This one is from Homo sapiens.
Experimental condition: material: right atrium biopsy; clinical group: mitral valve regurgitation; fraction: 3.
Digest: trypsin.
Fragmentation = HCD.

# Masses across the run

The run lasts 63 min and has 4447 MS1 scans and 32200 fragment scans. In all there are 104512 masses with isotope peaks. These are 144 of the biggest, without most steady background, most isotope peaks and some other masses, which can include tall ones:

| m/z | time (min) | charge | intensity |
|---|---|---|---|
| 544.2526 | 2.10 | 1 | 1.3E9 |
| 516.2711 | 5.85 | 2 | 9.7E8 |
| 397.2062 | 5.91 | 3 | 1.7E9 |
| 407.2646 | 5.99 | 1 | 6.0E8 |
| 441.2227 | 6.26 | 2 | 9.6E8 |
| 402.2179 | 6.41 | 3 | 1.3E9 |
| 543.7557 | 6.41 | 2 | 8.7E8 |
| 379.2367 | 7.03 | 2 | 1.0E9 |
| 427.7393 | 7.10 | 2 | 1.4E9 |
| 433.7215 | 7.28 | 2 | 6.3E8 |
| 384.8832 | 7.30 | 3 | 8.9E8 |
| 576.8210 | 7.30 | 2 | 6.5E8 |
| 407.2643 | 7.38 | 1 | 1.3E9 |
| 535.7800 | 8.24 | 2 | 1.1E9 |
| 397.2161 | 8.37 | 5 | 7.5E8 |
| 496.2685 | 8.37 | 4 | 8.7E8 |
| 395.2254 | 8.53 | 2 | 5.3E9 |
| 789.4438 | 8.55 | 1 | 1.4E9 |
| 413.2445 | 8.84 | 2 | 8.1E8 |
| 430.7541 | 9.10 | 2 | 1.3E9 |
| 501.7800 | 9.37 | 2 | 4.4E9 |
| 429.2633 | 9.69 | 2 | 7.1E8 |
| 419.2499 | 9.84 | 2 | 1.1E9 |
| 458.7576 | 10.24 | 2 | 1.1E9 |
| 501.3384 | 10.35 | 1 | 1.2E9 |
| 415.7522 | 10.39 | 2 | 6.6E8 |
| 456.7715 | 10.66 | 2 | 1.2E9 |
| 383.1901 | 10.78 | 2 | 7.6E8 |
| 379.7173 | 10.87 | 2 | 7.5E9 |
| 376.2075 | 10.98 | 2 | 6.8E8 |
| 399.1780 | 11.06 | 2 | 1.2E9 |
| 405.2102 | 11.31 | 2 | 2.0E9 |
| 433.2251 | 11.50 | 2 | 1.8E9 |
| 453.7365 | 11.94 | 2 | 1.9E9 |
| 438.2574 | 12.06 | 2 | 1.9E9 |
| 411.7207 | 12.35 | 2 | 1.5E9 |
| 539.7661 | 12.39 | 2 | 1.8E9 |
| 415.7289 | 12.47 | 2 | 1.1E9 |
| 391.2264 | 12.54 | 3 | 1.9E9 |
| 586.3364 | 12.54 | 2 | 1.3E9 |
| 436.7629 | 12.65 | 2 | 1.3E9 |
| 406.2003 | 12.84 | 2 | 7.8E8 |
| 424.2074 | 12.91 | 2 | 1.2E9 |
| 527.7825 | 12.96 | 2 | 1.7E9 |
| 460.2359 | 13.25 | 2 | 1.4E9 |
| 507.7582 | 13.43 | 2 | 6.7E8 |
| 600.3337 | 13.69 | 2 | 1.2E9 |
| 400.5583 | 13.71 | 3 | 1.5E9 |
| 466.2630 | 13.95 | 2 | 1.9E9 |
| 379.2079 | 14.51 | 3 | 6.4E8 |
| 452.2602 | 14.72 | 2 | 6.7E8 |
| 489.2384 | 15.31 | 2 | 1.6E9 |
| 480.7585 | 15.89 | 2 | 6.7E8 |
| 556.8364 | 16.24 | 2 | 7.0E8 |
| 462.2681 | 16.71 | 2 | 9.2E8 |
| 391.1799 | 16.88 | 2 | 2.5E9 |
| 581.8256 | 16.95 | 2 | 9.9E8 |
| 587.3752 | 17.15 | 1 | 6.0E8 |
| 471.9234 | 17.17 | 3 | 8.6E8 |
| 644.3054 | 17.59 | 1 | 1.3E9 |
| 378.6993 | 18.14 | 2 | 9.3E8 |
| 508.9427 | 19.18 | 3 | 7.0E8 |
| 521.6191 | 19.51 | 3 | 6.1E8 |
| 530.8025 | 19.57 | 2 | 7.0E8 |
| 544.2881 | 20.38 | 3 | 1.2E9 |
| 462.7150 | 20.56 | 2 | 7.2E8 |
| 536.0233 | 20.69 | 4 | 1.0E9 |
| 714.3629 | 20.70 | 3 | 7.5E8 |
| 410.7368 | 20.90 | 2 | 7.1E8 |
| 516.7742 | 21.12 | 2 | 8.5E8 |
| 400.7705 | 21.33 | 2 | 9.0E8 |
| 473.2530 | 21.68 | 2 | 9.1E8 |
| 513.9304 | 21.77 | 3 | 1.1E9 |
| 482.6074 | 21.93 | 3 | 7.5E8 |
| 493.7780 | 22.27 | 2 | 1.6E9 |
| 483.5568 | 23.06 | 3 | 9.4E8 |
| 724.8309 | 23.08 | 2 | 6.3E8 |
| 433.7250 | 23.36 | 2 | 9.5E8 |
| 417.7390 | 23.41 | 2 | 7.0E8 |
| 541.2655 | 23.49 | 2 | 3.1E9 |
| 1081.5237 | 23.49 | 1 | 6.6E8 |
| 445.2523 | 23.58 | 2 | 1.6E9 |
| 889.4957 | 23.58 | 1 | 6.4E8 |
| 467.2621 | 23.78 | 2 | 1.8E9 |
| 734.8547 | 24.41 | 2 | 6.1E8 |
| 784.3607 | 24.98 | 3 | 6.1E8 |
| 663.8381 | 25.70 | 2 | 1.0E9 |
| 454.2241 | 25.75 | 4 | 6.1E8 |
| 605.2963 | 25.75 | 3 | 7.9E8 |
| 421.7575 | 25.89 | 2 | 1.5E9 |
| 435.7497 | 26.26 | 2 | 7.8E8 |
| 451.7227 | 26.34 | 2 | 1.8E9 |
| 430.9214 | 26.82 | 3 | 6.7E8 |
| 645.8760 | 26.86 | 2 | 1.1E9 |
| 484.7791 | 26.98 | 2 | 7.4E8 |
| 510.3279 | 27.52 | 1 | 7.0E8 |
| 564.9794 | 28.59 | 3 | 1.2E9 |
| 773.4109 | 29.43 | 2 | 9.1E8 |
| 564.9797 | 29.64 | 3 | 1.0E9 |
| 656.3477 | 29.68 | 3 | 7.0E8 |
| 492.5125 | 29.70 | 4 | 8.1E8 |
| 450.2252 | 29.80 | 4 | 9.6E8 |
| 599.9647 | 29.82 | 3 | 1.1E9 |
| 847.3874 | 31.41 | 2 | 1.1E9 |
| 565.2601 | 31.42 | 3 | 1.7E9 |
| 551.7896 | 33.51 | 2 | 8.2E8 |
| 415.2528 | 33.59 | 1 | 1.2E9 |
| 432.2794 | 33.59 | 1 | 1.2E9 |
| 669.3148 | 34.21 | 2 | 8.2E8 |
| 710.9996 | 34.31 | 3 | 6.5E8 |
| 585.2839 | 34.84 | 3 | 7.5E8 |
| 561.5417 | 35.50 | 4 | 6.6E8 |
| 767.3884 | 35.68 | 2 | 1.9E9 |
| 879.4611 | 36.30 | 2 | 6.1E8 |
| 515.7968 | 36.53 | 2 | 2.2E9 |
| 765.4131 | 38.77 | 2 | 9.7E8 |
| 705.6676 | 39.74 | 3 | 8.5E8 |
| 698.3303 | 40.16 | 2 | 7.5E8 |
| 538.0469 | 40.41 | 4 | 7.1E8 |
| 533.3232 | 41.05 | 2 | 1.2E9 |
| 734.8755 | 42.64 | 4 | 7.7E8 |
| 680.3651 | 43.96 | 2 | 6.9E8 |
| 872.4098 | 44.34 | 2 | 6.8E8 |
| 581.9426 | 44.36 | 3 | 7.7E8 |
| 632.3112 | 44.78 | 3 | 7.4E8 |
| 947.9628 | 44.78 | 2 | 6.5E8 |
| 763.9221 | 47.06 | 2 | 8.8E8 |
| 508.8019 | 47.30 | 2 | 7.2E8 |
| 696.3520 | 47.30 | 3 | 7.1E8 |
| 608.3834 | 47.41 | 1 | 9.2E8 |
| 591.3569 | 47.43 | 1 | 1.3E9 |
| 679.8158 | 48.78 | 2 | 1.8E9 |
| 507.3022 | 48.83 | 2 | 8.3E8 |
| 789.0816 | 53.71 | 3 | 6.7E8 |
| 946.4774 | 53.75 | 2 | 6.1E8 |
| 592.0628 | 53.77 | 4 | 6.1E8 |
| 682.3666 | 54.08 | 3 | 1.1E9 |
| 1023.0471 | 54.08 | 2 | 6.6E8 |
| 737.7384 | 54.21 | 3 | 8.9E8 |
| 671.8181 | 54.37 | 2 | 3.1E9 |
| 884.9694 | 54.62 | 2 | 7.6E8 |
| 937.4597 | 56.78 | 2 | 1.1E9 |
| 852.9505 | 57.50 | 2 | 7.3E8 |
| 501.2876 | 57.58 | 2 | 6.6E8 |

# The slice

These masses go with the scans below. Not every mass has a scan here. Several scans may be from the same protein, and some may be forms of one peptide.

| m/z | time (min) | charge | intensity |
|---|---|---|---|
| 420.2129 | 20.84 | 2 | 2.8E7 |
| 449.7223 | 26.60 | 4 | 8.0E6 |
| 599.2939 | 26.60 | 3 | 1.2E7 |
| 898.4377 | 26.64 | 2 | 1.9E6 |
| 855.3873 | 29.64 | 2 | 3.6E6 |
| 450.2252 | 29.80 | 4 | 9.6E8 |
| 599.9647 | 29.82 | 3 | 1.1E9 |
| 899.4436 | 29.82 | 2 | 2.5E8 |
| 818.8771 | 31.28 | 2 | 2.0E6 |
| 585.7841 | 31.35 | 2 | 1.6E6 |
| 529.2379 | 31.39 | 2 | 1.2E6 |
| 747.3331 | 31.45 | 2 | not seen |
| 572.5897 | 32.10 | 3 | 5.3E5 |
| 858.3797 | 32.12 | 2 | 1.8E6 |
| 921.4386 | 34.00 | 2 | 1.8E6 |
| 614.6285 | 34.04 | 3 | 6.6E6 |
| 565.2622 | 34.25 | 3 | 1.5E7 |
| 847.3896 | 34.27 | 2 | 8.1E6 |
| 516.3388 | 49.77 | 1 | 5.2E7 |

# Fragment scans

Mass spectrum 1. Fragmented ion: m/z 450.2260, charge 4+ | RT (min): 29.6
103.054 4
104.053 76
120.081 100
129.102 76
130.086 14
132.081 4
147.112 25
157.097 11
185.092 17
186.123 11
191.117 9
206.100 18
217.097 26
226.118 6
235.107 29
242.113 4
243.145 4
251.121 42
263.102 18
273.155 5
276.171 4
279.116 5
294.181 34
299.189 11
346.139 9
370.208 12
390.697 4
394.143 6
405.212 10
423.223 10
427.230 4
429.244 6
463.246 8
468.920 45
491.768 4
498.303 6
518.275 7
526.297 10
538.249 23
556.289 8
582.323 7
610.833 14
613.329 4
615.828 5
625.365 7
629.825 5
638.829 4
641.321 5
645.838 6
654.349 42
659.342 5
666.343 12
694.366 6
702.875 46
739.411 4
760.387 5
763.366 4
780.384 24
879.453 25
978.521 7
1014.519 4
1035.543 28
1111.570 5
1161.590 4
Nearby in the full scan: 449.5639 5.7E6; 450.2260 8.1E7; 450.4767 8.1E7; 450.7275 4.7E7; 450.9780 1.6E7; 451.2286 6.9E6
Rank 1: MFDPSGKGVVNKDEFK - 99%
From: Myosin regulatory light chain 2, atrial isoform (MYL7, Q01449)
Ion assignments: y1 +K = 147.112, y2 +F = 294.181, y3 +E = 423.223, y4 +D = 538.249, y5 +K = 666.343, y6 +N = 780.384, y6(2+) = 390.697, y7 +V = 879.453, y8 +V = 978.521, y9 +G = 1035.543, y9(2+) = 518.275, y10(2+) +K = 582.323, y11(2+) +G = 610.833, y12(2+) +S = 654.349, y13(2+) +P = 702.875, y13(3+) = 468.920, y14(2+) +D = 760.387, y15(3+) +F = 556.289, b2 +MF = 279.116, b3 +D = 394.143, y1-18 = 129.102, y1-17 = 130.086, y2-18 = 276.171, y3-18 = 405.212, y6-17 = 763.366, y12-17(2+) = 645.838, y13-17(2+) = 694.366, a2 = 251.121, int. GV = 157.097, int. PS = 185.092, int. GK = 186.123, int. FD-28 = 235.107, int. PSG = 242.113, int. NK = 243.145, int. FD = 263.102, int. SGK = 273.155, int. PSGK = 370.208, int. PSGKG = 427.230, int. PSGKGV = 526.297, M immonium = 104.053, F immonium = 120.081

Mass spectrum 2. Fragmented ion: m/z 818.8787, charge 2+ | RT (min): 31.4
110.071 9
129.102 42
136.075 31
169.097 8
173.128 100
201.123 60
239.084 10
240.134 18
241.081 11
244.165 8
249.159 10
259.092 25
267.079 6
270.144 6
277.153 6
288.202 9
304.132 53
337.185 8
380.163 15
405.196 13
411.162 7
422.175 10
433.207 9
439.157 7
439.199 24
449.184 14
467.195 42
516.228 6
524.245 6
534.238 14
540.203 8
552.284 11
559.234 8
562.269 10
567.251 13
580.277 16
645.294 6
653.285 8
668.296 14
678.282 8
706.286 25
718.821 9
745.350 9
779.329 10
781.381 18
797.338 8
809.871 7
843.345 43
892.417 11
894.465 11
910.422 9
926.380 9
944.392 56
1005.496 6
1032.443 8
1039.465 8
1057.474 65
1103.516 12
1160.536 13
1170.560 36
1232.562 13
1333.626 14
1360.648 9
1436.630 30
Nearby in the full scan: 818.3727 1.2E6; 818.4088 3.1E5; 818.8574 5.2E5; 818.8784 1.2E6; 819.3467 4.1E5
Rank 1: SLCYIITHGDEKEE - 99%
From: Myosin regulatory light chain 2, atrial isoform (MYL7, Q01449)
Ion assignments: y3 +KEE = 405.196, y4 +E = 534.238, y6 +GD = 706.286, y7 +H = 843.345, y7(2+) = 422.175, y8 +T = 944.392, y9 +I = 1057.474, y10 +I = 1170.560, y11 +Y = 1333.626, y12 +C = 1436.630, y12(2+) = 718.821, b2 +SL = 201.123, b3 +C = 304.132, b4 +Y = 467.195, b5 +I = 580.277, b10 = 1103.516, b11 +E = 1232.562, b12 +K = 1360.648, b13(2+) +E = 745.350, y2-18 = 259.092, y4-18 = 516.228, y8-18 = 926.380, y9-18 = 1039.465, b4-18 = 449.184, b5-18 = 562.269, a2 = 173.128, a4 = 439.199, a5 = 552.284, precursor-18(2+) = 809.871, int. CY-28 = 239.084, int. YI-28 = 249.159, int. CY = 267.079, int. YI = 277.153, int. LCY = 380.163, int. THGD = 411.162, int. HGDE = 439.157, H immonium = 110.071, Y immonium = 136.075

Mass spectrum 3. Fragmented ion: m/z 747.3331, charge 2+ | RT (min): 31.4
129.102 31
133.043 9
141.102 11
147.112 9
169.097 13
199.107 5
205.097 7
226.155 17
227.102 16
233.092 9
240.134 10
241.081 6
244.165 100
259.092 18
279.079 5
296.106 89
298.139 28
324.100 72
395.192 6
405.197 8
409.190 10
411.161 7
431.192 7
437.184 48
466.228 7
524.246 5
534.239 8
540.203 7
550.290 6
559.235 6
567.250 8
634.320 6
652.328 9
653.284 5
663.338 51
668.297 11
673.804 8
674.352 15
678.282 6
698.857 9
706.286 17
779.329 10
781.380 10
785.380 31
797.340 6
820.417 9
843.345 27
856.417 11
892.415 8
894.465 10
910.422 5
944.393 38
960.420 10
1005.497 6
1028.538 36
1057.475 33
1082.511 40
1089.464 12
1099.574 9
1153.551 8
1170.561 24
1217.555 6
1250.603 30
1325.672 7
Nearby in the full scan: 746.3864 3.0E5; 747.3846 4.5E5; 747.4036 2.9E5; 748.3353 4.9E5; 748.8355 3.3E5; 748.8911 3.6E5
Compared with scan 2, the neutral mass is about 143.09 Da lighter. Recurring here: that scan's y3, y4, y6, y7, y8, y9 and y10. Moved by the same mass: that scan's b4 to 324.100 (b2 here), b5 to 437.184 (b3 here), b10 to 960.420 (b8 here), b11 to 1089.464 (b9 here), b12 to 1217.555 (b10 here).
Rank 1: C(+57.02)YIITHGDEKEE - 99%
From: Myosin regulatory light chain 2, atrial isoform (MYL7, Q01449)
Ion assignments: y3 +KEE = 405.197, y4 +E = 534.239, y6 +GD = 706.286, y7 +H = 843.345, y8 +T = 944.393, y9 +I = 1057.475, y10 +I = 1170.561, b2 +C(+57.02)Y = 324.100, b3 +I = 437.184, b8 = 960.420, b9 +E = 1089.464, b10 +K = 1217.555, b11(2+) +E = 673.804, y2-18 = 259.092, a1 = 133.043, a2 = 296.106, a3 = 409.190, int. THGD = 411.161

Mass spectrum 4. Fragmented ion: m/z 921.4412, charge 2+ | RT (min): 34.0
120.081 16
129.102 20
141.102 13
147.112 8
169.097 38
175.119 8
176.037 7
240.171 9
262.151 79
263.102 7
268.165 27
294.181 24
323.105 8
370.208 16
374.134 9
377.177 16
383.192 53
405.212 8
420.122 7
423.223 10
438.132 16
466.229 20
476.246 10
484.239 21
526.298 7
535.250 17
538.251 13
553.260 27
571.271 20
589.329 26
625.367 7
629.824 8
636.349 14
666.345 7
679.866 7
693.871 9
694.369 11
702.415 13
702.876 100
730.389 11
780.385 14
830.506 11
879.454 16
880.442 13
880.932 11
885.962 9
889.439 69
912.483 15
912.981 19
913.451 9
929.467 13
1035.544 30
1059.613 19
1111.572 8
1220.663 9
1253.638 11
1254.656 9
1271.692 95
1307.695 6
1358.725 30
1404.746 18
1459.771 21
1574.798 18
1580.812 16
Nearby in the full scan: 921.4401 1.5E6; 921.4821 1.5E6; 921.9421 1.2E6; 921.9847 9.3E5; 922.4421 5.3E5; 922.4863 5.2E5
Against scan 1, the neutral mass is about 43.99 Da heavier. Recurring here: that scan's y2, y3, y4, y5, y6, y7, y9 and y13(2+). Shifted by that mass: scan 1's b2 to 323.105, b3 to 438.132.
Rank 1: (+27.99)-M(+15.99)FDPSGKGVVNKDEFK - 90%
From: Myosin regulatory light chain 2, atrial isoform (MYL7, Q01449)
Ion assignments: y1 +K = 147.112, y2 +F = 294.181, y3 +E = 423.223, y4 +D = 538.251, y5 +K = 666.345, y6 +N = 780.385, y7 +V = 879.454, y9 +GV = 1035.544, y11 +GK = 1220.663, y12 +S = 1307.695, y13 +P = 1404.746, y13(2+) = 702.876, b1 +(+27.99)-M(+15.99) = 176.037, b2 +F = 323.105, b3 +D = 438.132, y1-18 = 129.102, y3-18 = 405.212, y13-18(2+) = 693.871, y13-17(2+) = 694.369, b3-64 = 374.134, b3-18 = 420.122, precursor-64(2+) = 889.439, int. PSGK = 370.208, int. PSGKGV = 526.298, F immonium = 120.081

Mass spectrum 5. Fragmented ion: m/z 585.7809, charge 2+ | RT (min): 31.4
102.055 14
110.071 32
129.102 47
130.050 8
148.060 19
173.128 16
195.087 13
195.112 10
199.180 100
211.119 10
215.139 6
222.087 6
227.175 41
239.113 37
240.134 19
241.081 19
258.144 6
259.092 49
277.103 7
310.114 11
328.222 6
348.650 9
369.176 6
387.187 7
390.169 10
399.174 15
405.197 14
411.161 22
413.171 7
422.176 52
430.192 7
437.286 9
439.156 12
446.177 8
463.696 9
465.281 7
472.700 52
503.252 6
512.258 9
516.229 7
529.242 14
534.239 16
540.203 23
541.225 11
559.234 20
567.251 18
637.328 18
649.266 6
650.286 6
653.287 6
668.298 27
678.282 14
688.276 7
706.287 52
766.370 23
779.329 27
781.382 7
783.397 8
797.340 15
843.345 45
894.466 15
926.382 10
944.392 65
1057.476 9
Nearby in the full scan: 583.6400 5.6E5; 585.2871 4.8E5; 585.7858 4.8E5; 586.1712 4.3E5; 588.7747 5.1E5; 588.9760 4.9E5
Compared with scan 3, the neutral mass is about 323.10 Da lighter. Shared peaks include scan 3's y3, y4, y6, y7, y8 and y9. Shifted by that mass, divided by the ion's charge: scan 3's b8 to 637.328 (b6 here), b9 to 766.370 (b7 here), b10 to 894.466 (b8 here), b11(2+) to 512.258 (b9(2+) here).
Rank 1: IITHGDEKEE - 90%
From: Myosin regulatory light chain 2, atrial isoform (MYL7, Q01449)
Ion assignments: y1 +E = 148.060, y2 +E = 277.103, y3 +K = 405.197, y4 +E = 534.239, y5 +D = 649.266, y6 +G = 706.287, y7 +H = 843.345, y7(2+) = 422.176, y8 +T = 944.392, y8(2+) = 472.700, y9 +I = 1057.476, y9(2+) = 529.242, b2 +II = 227.175, b3 +T = 328.222, b4 +H = 465.281, b6 +GD = 637.328, b7 +E = 766.370, b8 +K = 894.466, b9(2+) +E = 512.258, y1-18 = 130.050, y2-18 = 259.092, y3-18 = 387.187, y4-18 = 516.229, y6-18 = 688.276, y7-18(2+) = 413.171, y8-18 = 926.382, y8-18(2+) = 463.696, b9-18(2+) = 503.252, a2 = 199.180, a4 = 437.286, int. HG = 195.087, int. TH-28 = 211.119, int. IT = 215.139, int. TH = 239.113, int. EK-18 = 240.134, int. EK = 258.144, int. HGD = 310.114, int. THGD = 411.161, int. GDEK = 430.192, int. HGDE = 439.156, E immonium = 102.055, H immonium = 110.071

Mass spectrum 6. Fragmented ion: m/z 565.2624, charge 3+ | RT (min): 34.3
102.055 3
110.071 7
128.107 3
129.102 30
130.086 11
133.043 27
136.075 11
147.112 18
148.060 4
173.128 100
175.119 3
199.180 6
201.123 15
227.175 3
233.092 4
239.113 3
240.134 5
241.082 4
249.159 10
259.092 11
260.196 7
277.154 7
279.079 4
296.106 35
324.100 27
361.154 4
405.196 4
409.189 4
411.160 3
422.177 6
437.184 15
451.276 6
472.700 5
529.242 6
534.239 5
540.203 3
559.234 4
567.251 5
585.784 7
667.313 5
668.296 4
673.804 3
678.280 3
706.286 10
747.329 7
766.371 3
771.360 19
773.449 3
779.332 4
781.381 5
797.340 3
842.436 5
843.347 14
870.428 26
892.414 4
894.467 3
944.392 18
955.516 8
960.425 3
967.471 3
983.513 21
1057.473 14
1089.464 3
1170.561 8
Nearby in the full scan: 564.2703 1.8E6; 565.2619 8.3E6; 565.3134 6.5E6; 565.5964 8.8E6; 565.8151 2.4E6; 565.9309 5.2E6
Relative to scan 2, the neutral mass is about 57.02 Da heavier. The peaks in common include scan 2's y3, y4, y6, y7, y7(2+), y8, y9 and y10. Shifted by that mass, divided by the ion's charge: scan 2's b3 to 361.154, y12(2+) to 747.329.
Rank 1: SLC(+57.02)YIITHGDEKEE - 99%
From: Myosin regulatory light chain 2, atrial isoform (MYL7, Q01449)
Ion assignments: y1 +E = 148.060, y3 +KE = 405.196, y4 +E = 534.239, y6 +GD = 706.286, y7 +H = 843.347, y7(2+) = 422.177, y8 +T = 944.392, y8(2+) = 472.700, y9 +I = 1057.473, y9(2+) = 529.242, y10 +I = 1170.561, y10(2+) = 585.784, y11(2+) +Y = 667.313, y12(2+) +C(+57.02) = 747.329, b2 +SL = 201.123, b3 +C(+57.02) = 361.154, y2-18 = 259.092, a2 = 173.128, int. II-28 = 199.180, int. II = 227.175, int. TH = 239.113, int. YI-28 = 249.159, int. YI = 277.154, int. C(+57.02)Y-28 = 296.106, int. C(+57.02)Y = 324.100, int. THGD = 411.160, int. LC(+57.02)Y = 437.184, E immonium = 102.055, H immonium = 110.071, C(cam) immonium = 133.043, Y immonium = 136.075

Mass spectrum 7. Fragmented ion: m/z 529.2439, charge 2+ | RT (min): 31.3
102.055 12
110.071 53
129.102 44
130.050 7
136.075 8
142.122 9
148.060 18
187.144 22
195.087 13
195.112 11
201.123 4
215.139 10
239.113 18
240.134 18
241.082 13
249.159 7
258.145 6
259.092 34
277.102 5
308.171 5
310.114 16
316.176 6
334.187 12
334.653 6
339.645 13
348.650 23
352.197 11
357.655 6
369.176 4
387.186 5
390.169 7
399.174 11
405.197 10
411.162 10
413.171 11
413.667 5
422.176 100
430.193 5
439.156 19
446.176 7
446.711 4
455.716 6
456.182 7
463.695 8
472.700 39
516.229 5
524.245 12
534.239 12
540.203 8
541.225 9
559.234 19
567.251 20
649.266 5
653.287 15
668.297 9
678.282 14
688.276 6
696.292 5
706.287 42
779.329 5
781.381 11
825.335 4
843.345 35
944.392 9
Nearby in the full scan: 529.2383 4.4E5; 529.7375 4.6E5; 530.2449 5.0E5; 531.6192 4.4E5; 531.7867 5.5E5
Against scan 5, this peptide measures about 113.07 Da lighter. Recurring here: scan 5's y3, y4, y5, y6, y7, y7(2+), y8 and y8(2+). Shifted by that mass, divided by the ion's charge: that scan's b6 to 524.245 (b5 here), b7 to 653.287 (b6 here), b8 to 781.381 (b7 here), b9(2+) to 455.716 (b8(2+) here).
Rank 1: ITHGDEKEE - 99%
From: Myosin regulatory light chain 2, atrial isoform (MYL7, Q01449)
Ion assignments: y1 +E = 148.060, y2 +E = 277.102, y3 +K = 405.197, y4 +E = 534.239, y5 +D = 649.266, y6 +G = 706.287, y7 +H = 843.345, y7(2+) = 422.176, y8 +T = 944.392, y8(2+) = 472.700, b2 +IT = 215.139, b3 +H = 352.197, b5 +GD = 524.245, b6 +E = 653.287, b7 +K = 781.381, b8(2+) +E = 455.716, y1-18 = 130.050, y2-18 = 259.092, y3-18 = 387.186, y4-18 = 516.229, y6-18 = 688.276, y7-18 = 825.335, y7-18(2+) = 413.171, y7-17(2+) = 413.667, y8-18(2+) = 463.695, b3-18 = 334.187, b8-18(2+) = 446.711, a2 = 187.144, int. HG = 195.087, int. TH = 239.113, int. EK-18 = 240.134, int. EK = 258.145, int. HGD = 310.114, int. THGD = 411.162, int. GDEK = 430.193, int. HGDE = 439.156, E immonium = 102.055, H immonium = 110.071

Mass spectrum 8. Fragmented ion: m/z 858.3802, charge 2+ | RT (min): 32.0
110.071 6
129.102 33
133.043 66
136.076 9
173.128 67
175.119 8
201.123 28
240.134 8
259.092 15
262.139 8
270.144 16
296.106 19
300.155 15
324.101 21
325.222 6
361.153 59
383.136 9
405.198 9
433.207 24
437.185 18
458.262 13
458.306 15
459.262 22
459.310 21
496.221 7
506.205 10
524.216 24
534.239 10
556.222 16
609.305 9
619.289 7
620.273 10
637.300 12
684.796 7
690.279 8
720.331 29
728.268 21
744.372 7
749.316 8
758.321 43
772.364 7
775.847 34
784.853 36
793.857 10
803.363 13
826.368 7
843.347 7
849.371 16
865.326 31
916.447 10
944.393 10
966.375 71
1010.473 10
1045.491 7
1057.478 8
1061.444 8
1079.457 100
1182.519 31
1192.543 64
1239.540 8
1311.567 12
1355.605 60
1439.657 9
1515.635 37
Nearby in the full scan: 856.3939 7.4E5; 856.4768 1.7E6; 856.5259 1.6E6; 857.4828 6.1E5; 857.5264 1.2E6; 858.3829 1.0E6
Relative to scan 6, the neutral mass is about 21.98 Da heavier. Recurring here: scan 6's b2, b3, y3 and y4. Moved by the same mass: scan 6's y6 to 728.268, y7 to 865.326, y8 to 966.375, y9 to 1079.457, y10 to 1192.543.
Rank 1: SLC(+57.02)YIITHGDEKEE with a sodium ion in place of a proton (+21.982 Da) (unlocalised) - 90%
From: Myosin regulatory light chain 2, atrial isoform (MYL7, Q01449)
Ion assignments: y3 +KEE = 405.198, y4 +E = 534.239, y6 +GD(+21.98) = 728.268, y7 +H = 865.326, y8 +T = 966.375, y9 +I = 1079.457, y10 +I = 1192.543, y11 +Y = 1355.605, y12 +C(+57.02) = 1515.635, y12(2+) = 758.321, b2 +SL = 201.123, b3 +C(+57.02) = 361.153, b4 +Y = 524.216, b5 +I = 637.300, b10 = 1182.519, b11 +E = 1311.567, b12 +K = 1439.657, b12(2+) = 720.331, b13(2+) +E = 784.853, y2-18 = 259.092, y9-18 = 1061.444, y12-18(2+) = 749.316, b4-18 = 506.205, b5-18 = 619.289, b13-18(2+) = 775.847, a2 = 173.128, a4 = 496.221, a5 = 609.305, precursor-18(2+) = 849.371, int. C(+57.02)Y-28 = 296.106, int. C(+57.02)Y = 324.101, int. LC(+57.02)Y = 437.185, H immonium = 110.071, C(cam) immonium = 133.043, Y immonium = 136.076

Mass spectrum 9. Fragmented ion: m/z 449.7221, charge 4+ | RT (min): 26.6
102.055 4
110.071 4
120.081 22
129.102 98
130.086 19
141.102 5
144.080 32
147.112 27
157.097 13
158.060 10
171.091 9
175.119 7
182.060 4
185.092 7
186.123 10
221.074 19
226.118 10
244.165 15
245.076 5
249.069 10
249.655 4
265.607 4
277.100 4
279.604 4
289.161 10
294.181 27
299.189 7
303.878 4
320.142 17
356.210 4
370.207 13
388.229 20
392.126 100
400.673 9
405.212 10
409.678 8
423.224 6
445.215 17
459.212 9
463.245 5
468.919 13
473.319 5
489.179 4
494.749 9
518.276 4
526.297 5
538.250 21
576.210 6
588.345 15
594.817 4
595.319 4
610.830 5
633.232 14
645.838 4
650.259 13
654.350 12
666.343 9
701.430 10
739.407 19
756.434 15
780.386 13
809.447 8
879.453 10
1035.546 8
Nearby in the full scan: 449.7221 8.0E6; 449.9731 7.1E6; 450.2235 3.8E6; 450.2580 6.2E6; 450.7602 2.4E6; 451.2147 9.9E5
Compared with scan 1, the neutral mass is about 2.02 Da lighter. The peaks in common include that scan's y5, y6, y7, y9, y9(2+), y11(2+), y12(2+) and y13(3+). Shifted by that mass: scan 1's b3 to 392.126.
Rank 1: M(+15.99)FD(-18.01)PSGKGVVNKDEFK - 80%
From: Myosin regulatory light chain 2, atrial isoform (MYL7, Q01449), if the peptide is right
Ion assignments: y1 +K = 147.112, y2 +F = 294.181, y3 +E = 423.224, y4 +D = 538.250, y5 +K = 666.343, y6 +N = 780.386, y7 +V = 879.453, y9 +GV = 1035.546, y9(2+) = 518.276, y11(2+) +GK = 610.830, y12(2+) +S = 654.350, y13(3+) +P = 468.919, b3 +M(+15.99)FD(-18.01) = 392.126, b4 +P = 489.179, b5 +S = 576.210, b6 +G = 633.232, b8(2+) +KG = 409.678, b9(2+) +V = 459.212, y1-18 = 129.102, y1-17 = 130.086, y3-18 = 405.212, y12-17(2+) = 645.838, b2-18 = 277.100, b8-18(2+) = 400.673, precursor-18(4+) = 445.215, int. GV = 157.097, int. PS = 185.092, int. GK = 186.123, int. DE = 245.076, int. PSGK = 370.207, int. PSGKGV = 526.297, E immonium = 102.055, F immonium = 120.081

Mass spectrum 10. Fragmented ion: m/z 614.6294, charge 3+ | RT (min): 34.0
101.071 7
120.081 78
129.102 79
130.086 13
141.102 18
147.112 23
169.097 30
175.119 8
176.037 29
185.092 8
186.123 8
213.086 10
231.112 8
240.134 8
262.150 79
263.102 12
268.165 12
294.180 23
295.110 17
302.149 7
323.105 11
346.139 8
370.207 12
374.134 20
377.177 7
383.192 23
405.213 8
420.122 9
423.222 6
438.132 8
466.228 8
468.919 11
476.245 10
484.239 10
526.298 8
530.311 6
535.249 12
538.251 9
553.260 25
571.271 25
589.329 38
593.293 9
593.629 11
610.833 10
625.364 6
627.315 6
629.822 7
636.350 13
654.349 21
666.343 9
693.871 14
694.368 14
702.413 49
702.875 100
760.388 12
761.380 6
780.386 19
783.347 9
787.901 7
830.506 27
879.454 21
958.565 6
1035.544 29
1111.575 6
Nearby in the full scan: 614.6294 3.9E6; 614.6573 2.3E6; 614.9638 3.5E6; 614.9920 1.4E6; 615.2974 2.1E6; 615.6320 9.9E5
Same neutral mass as scan 4, in a different charge state and at about the same time. Shared peaks include that scan's y2, y3, y4, y5, y6, y7, y9 and y13(2+).
Rank 1: (+27.99)-M(+15.99)FDPSGKGVVNKDEFK - 90%
From: Myosin regulatory light chain 2, atrial isoform (MYL7, Q01449)
Ion assignments: y1 +K = 147.112, y2 +F = 294.180, y3 +E = 423.222, y4 +D = 538.251, y5 +K = 666.343, y6 +N = 780.386, y7 +V = 879.454, y9 +GV = 1035.544, y11(2+) +GK = 610.833, y12(2+) +S = 654.349, y13(2+) +P = 702.875, y13(3+) = 468.919, y14(2+) +D = 760.388, b1 +(+27.99)-M(+15.99) = 176.037, b2 +F = 323.105, b3 +D = 438.132, y1-18 = 129.102, y1-17 = 130.086, y3-18 = 405.213, y13-18(2+) = 693.871, y13-17(2+) = 694.368, b3-64 = 374.134, b3-18 = 420.122, a2 = 295.110, precursor-64(3+) = 593.293, int. PS = 185.092, int. GK = 186.123, int. DP = 213.086, int. FD = 263.102, int. PSGK = 370.207, int. PSGKGV = 526.298, F immonium = 120.081, precursor-64(3+) M+1 = 593.629

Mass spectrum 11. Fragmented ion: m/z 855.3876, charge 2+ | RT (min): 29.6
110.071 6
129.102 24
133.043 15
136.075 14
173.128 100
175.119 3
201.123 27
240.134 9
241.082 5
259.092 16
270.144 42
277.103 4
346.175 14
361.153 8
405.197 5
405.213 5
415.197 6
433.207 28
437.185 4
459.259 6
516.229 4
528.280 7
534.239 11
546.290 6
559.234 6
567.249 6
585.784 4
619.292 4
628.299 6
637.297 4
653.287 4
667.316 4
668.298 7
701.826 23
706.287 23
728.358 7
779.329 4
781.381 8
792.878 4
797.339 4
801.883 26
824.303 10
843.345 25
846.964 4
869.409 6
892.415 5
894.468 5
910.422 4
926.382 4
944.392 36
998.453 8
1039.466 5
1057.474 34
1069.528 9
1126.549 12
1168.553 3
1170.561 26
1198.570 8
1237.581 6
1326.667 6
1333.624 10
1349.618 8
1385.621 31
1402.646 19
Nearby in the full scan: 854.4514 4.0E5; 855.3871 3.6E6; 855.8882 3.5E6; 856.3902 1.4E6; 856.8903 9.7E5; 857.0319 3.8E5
Rank 1: no confident match

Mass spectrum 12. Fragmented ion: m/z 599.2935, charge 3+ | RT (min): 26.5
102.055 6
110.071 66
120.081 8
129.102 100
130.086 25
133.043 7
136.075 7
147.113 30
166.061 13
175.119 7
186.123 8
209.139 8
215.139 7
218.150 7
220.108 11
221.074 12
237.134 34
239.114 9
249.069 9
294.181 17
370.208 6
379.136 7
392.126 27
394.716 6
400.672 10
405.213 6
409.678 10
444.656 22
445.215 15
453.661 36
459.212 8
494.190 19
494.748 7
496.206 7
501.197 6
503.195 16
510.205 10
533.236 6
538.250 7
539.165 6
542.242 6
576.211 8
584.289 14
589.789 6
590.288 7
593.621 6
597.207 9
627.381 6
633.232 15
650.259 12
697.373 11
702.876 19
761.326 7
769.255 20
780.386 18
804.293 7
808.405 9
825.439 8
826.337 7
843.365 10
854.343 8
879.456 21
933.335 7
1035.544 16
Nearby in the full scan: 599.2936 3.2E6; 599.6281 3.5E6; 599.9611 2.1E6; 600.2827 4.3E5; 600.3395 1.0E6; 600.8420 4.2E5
Compared with scan 1, the neutral mass is about 2.02 Da lighter. The peaks in common include scan 1's y1, y2, y4, y6, y7, y9 and y13(2+). Moved by the same mass: scan 1's b3 to 392.126.
Rank 1: M(+15.99)FD(-18.01)PSGKGVVNKDEFK - 90%
From: Myosin regulatory light chain 2, atrial isoform (MYL7, Q01449)
Ion assignments: y1 +K = 147.113, y2 +F = 294.181, y4 +DE = 538.250, y6 +NK = 780.386, y7 +V = 879.456, y9 +GV = 1035.544, y13(2+) = 702.876, b3 +M(+15.99)FD(-18.01) = 392.126, b5 +PS = 576.211, b6 +G = 633.232, b7 +K = 761.326, b8(2+) +G = 409.678, b9(2+) +V = 459.212, y1-18 = 129.102, y1-17 = 130.086, y3-18 = 405.213, b8-18(2+) = 400.672, precursor-17(3+) = 593.621, int. PSGK = 370.208, E immonium = 102.055, F immonium = 120.081

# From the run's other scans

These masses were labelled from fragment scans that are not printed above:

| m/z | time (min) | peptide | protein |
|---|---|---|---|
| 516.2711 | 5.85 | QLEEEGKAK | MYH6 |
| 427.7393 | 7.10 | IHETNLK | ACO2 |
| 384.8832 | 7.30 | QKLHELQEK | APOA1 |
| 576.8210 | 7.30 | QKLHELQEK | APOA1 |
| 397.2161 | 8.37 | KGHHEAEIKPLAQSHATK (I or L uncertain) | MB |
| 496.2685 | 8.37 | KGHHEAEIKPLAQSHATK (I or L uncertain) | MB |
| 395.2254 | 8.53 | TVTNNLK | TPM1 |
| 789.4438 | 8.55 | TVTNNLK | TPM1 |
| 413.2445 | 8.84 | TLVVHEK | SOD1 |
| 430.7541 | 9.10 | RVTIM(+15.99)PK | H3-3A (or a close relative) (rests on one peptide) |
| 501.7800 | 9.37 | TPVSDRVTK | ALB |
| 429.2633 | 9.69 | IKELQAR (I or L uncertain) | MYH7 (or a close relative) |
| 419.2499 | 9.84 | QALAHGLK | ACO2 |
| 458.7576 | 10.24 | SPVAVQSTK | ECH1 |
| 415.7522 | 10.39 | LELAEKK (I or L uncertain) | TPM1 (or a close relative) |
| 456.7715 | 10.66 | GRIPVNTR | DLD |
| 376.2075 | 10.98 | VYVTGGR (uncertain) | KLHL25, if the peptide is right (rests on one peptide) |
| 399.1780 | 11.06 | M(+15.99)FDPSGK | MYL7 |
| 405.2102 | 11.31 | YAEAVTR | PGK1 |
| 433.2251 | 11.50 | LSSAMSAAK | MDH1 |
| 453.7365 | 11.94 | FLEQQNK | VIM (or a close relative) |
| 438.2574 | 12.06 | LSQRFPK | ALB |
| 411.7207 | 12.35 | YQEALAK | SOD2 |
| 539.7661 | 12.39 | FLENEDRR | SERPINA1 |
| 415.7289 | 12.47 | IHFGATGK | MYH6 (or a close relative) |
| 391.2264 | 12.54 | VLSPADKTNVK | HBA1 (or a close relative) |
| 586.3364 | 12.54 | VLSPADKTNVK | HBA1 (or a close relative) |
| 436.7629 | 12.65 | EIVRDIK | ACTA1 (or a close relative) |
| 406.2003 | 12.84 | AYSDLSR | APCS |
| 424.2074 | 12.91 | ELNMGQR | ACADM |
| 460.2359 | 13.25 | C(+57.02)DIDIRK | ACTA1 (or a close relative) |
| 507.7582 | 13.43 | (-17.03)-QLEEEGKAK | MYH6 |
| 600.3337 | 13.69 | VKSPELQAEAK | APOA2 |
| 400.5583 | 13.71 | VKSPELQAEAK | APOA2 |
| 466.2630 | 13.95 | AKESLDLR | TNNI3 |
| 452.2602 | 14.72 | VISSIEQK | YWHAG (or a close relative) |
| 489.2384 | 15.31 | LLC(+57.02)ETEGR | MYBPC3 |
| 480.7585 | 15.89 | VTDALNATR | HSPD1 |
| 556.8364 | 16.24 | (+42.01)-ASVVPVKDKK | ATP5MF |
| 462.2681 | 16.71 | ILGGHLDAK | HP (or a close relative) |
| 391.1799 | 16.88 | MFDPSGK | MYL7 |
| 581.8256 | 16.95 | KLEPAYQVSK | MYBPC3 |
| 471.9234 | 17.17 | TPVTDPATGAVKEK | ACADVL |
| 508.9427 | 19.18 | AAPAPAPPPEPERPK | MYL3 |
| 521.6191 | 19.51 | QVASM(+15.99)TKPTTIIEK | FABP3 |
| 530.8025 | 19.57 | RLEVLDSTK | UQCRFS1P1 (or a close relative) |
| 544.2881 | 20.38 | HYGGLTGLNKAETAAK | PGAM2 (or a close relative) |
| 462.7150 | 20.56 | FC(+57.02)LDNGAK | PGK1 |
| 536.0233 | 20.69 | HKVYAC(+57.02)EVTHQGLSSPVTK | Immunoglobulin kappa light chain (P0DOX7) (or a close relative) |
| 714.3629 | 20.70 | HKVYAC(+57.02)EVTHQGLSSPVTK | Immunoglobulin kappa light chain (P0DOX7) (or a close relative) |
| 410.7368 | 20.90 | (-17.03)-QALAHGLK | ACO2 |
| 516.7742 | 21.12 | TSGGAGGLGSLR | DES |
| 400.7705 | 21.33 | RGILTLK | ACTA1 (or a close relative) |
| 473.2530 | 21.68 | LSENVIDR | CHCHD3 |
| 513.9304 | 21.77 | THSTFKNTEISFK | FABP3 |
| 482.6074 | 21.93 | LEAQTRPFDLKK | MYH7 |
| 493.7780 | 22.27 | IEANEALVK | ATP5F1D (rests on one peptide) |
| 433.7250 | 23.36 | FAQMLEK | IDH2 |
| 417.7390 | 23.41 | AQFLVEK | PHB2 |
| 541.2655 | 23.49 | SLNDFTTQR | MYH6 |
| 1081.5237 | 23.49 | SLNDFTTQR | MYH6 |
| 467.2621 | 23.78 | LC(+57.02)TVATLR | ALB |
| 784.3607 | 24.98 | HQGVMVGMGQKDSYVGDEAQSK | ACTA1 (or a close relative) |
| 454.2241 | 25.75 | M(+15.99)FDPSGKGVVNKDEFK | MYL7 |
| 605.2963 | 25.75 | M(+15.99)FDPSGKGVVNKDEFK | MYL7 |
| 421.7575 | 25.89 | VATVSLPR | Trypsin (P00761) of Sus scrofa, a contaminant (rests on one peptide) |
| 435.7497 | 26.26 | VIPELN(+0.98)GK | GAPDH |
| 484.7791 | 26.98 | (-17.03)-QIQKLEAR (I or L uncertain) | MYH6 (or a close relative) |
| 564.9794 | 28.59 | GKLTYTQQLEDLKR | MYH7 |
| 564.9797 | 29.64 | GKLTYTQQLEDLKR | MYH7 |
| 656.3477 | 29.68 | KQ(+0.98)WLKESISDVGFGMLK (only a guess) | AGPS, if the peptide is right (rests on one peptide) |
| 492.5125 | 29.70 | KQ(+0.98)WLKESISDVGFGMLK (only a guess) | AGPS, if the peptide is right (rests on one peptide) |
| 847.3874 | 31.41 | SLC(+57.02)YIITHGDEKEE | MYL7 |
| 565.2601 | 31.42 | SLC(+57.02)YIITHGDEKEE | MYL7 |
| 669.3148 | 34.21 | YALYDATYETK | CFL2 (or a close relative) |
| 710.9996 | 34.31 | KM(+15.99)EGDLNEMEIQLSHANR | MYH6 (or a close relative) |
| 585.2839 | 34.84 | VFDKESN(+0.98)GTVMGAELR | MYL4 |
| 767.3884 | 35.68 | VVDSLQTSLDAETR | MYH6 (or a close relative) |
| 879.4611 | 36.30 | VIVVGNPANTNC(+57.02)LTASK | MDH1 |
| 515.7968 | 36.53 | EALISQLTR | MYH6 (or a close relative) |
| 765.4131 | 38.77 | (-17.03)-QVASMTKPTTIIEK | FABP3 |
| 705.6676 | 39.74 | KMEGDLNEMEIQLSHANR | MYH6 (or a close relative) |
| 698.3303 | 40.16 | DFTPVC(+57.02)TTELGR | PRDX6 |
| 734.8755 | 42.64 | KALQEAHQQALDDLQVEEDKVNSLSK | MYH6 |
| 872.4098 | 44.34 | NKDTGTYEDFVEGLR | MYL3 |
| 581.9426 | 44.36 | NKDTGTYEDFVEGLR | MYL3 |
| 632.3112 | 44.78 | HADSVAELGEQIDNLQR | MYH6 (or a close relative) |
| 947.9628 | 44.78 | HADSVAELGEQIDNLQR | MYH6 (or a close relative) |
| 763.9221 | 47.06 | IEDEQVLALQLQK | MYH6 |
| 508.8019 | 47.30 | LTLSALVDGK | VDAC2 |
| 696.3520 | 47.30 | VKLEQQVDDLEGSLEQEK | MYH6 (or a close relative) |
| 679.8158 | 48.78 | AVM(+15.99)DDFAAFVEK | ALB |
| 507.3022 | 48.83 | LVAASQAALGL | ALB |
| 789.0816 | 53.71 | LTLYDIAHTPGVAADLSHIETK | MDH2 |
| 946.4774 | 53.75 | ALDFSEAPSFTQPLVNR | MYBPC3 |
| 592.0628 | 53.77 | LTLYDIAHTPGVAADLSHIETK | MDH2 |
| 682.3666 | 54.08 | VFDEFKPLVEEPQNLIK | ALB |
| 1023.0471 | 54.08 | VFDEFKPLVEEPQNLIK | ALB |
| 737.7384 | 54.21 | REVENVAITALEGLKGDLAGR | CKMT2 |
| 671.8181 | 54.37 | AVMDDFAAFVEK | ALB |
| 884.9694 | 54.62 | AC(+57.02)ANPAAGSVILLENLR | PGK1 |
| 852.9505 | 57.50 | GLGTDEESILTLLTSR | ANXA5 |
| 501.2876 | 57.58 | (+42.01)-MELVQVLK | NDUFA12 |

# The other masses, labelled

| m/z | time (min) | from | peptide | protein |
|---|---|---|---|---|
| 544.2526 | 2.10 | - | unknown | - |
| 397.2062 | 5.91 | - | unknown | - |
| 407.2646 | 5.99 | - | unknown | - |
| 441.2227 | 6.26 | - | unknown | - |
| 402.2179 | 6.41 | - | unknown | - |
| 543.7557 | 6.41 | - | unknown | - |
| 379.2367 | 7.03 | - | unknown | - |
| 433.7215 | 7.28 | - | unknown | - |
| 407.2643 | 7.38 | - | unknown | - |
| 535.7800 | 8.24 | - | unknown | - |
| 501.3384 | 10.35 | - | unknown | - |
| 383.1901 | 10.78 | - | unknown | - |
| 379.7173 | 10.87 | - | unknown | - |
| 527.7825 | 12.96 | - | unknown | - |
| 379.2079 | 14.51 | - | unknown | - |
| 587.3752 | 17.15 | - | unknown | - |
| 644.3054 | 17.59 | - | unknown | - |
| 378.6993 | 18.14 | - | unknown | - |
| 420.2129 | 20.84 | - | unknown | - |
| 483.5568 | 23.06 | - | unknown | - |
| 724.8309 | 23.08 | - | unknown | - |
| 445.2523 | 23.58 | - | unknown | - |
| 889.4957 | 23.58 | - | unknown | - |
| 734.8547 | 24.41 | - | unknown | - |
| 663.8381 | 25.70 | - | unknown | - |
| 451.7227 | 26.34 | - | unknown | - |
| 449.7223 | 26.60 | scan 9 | M(+15.99)FD(-18.01)PSGKGVVNKDEFK (uncertain) | MYL7, if the peptide is right |
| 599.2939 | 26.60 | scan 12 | M(+15.99)FD(-18.01)PSGKGVVNKDEFK | MYL7 |
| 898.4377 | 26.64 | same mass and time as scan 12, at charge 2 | M(+15.99)FD(-18.01)PSGKGVVNKDEFK | MYL7 |
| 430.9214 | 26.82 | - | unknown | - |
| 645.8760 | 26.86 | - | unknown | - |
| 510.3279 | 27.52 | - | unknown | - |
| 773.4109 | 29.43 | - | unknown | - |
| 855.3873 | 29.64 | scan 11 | unknown | - |
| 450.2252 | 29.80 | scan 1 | MFDPSGKGVVNKDEFK | MYL7 |
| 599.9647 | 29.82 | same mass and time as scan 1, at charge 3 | MFDPSGKGVVNKDEFK | MYL7 |
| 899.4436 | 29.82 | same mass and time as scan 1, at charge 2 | MFDPSGKGVVNKDEFK | MYL7 |
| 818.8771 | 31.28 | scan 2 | SLCYIITHGDEKEE | MYL7 |
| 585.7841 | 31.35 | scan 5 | IITHGDEKEE | MYL7 |
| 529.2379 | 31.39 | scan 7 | ITHGDEKEE | MYL7 |
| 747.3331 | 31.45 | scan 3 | C(+57.02)YIITHGDEKEE | MYL7 |
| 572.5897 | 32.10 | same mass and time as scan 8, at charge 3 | SLC(+57.02)YIITHGDEKEE with a sodium ion in place of a proton (+21.982 Da) (unlocalised) | MYL7 |
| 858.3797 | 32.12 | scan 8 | SLC(+57.02)YIITHGDEKEE + a sodium ion in place of a proton (+21.982 Da) (site open) | MYL7 |
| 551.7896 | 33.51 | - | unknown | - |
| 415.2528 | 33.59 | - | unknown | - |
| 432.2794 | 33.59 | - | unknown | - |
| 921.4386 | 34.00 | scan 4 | (+27.99)-M(+15.99)FDPSGKGVVNKDEFK | MYL7 |
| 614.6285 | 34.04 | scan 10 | (+27.99)-M(+15.99)FDPSGKGVVNKDEFK | MYL7 |
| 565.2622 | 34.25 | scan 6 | SLC(+57.02)YIITHGDEKEE | MYL7 |
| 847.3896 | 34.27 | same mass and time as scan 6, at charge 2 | SLC(+57.02)YIITHGDEKEE | MYL7 |
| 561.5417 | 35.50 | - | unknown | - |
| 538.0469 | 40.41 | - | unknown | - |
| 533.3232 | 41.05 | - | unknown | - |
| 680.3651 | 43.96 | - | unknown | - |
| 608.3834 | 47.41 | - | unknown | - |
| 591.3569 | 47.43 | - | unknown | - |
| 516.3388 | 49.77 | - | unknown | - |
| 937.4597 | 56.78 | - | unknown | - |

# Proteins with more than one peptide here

- Scans 1, 2, 3, 4, 5, 6, 7, 8, 10 and 12: 5 peptides of Myosin regulatory light chain 2, atrial isoform (MYL7, Q01449). These scans cover residues 113-128 and 162-175 of its 175 residues. Scan 9 may belong here too.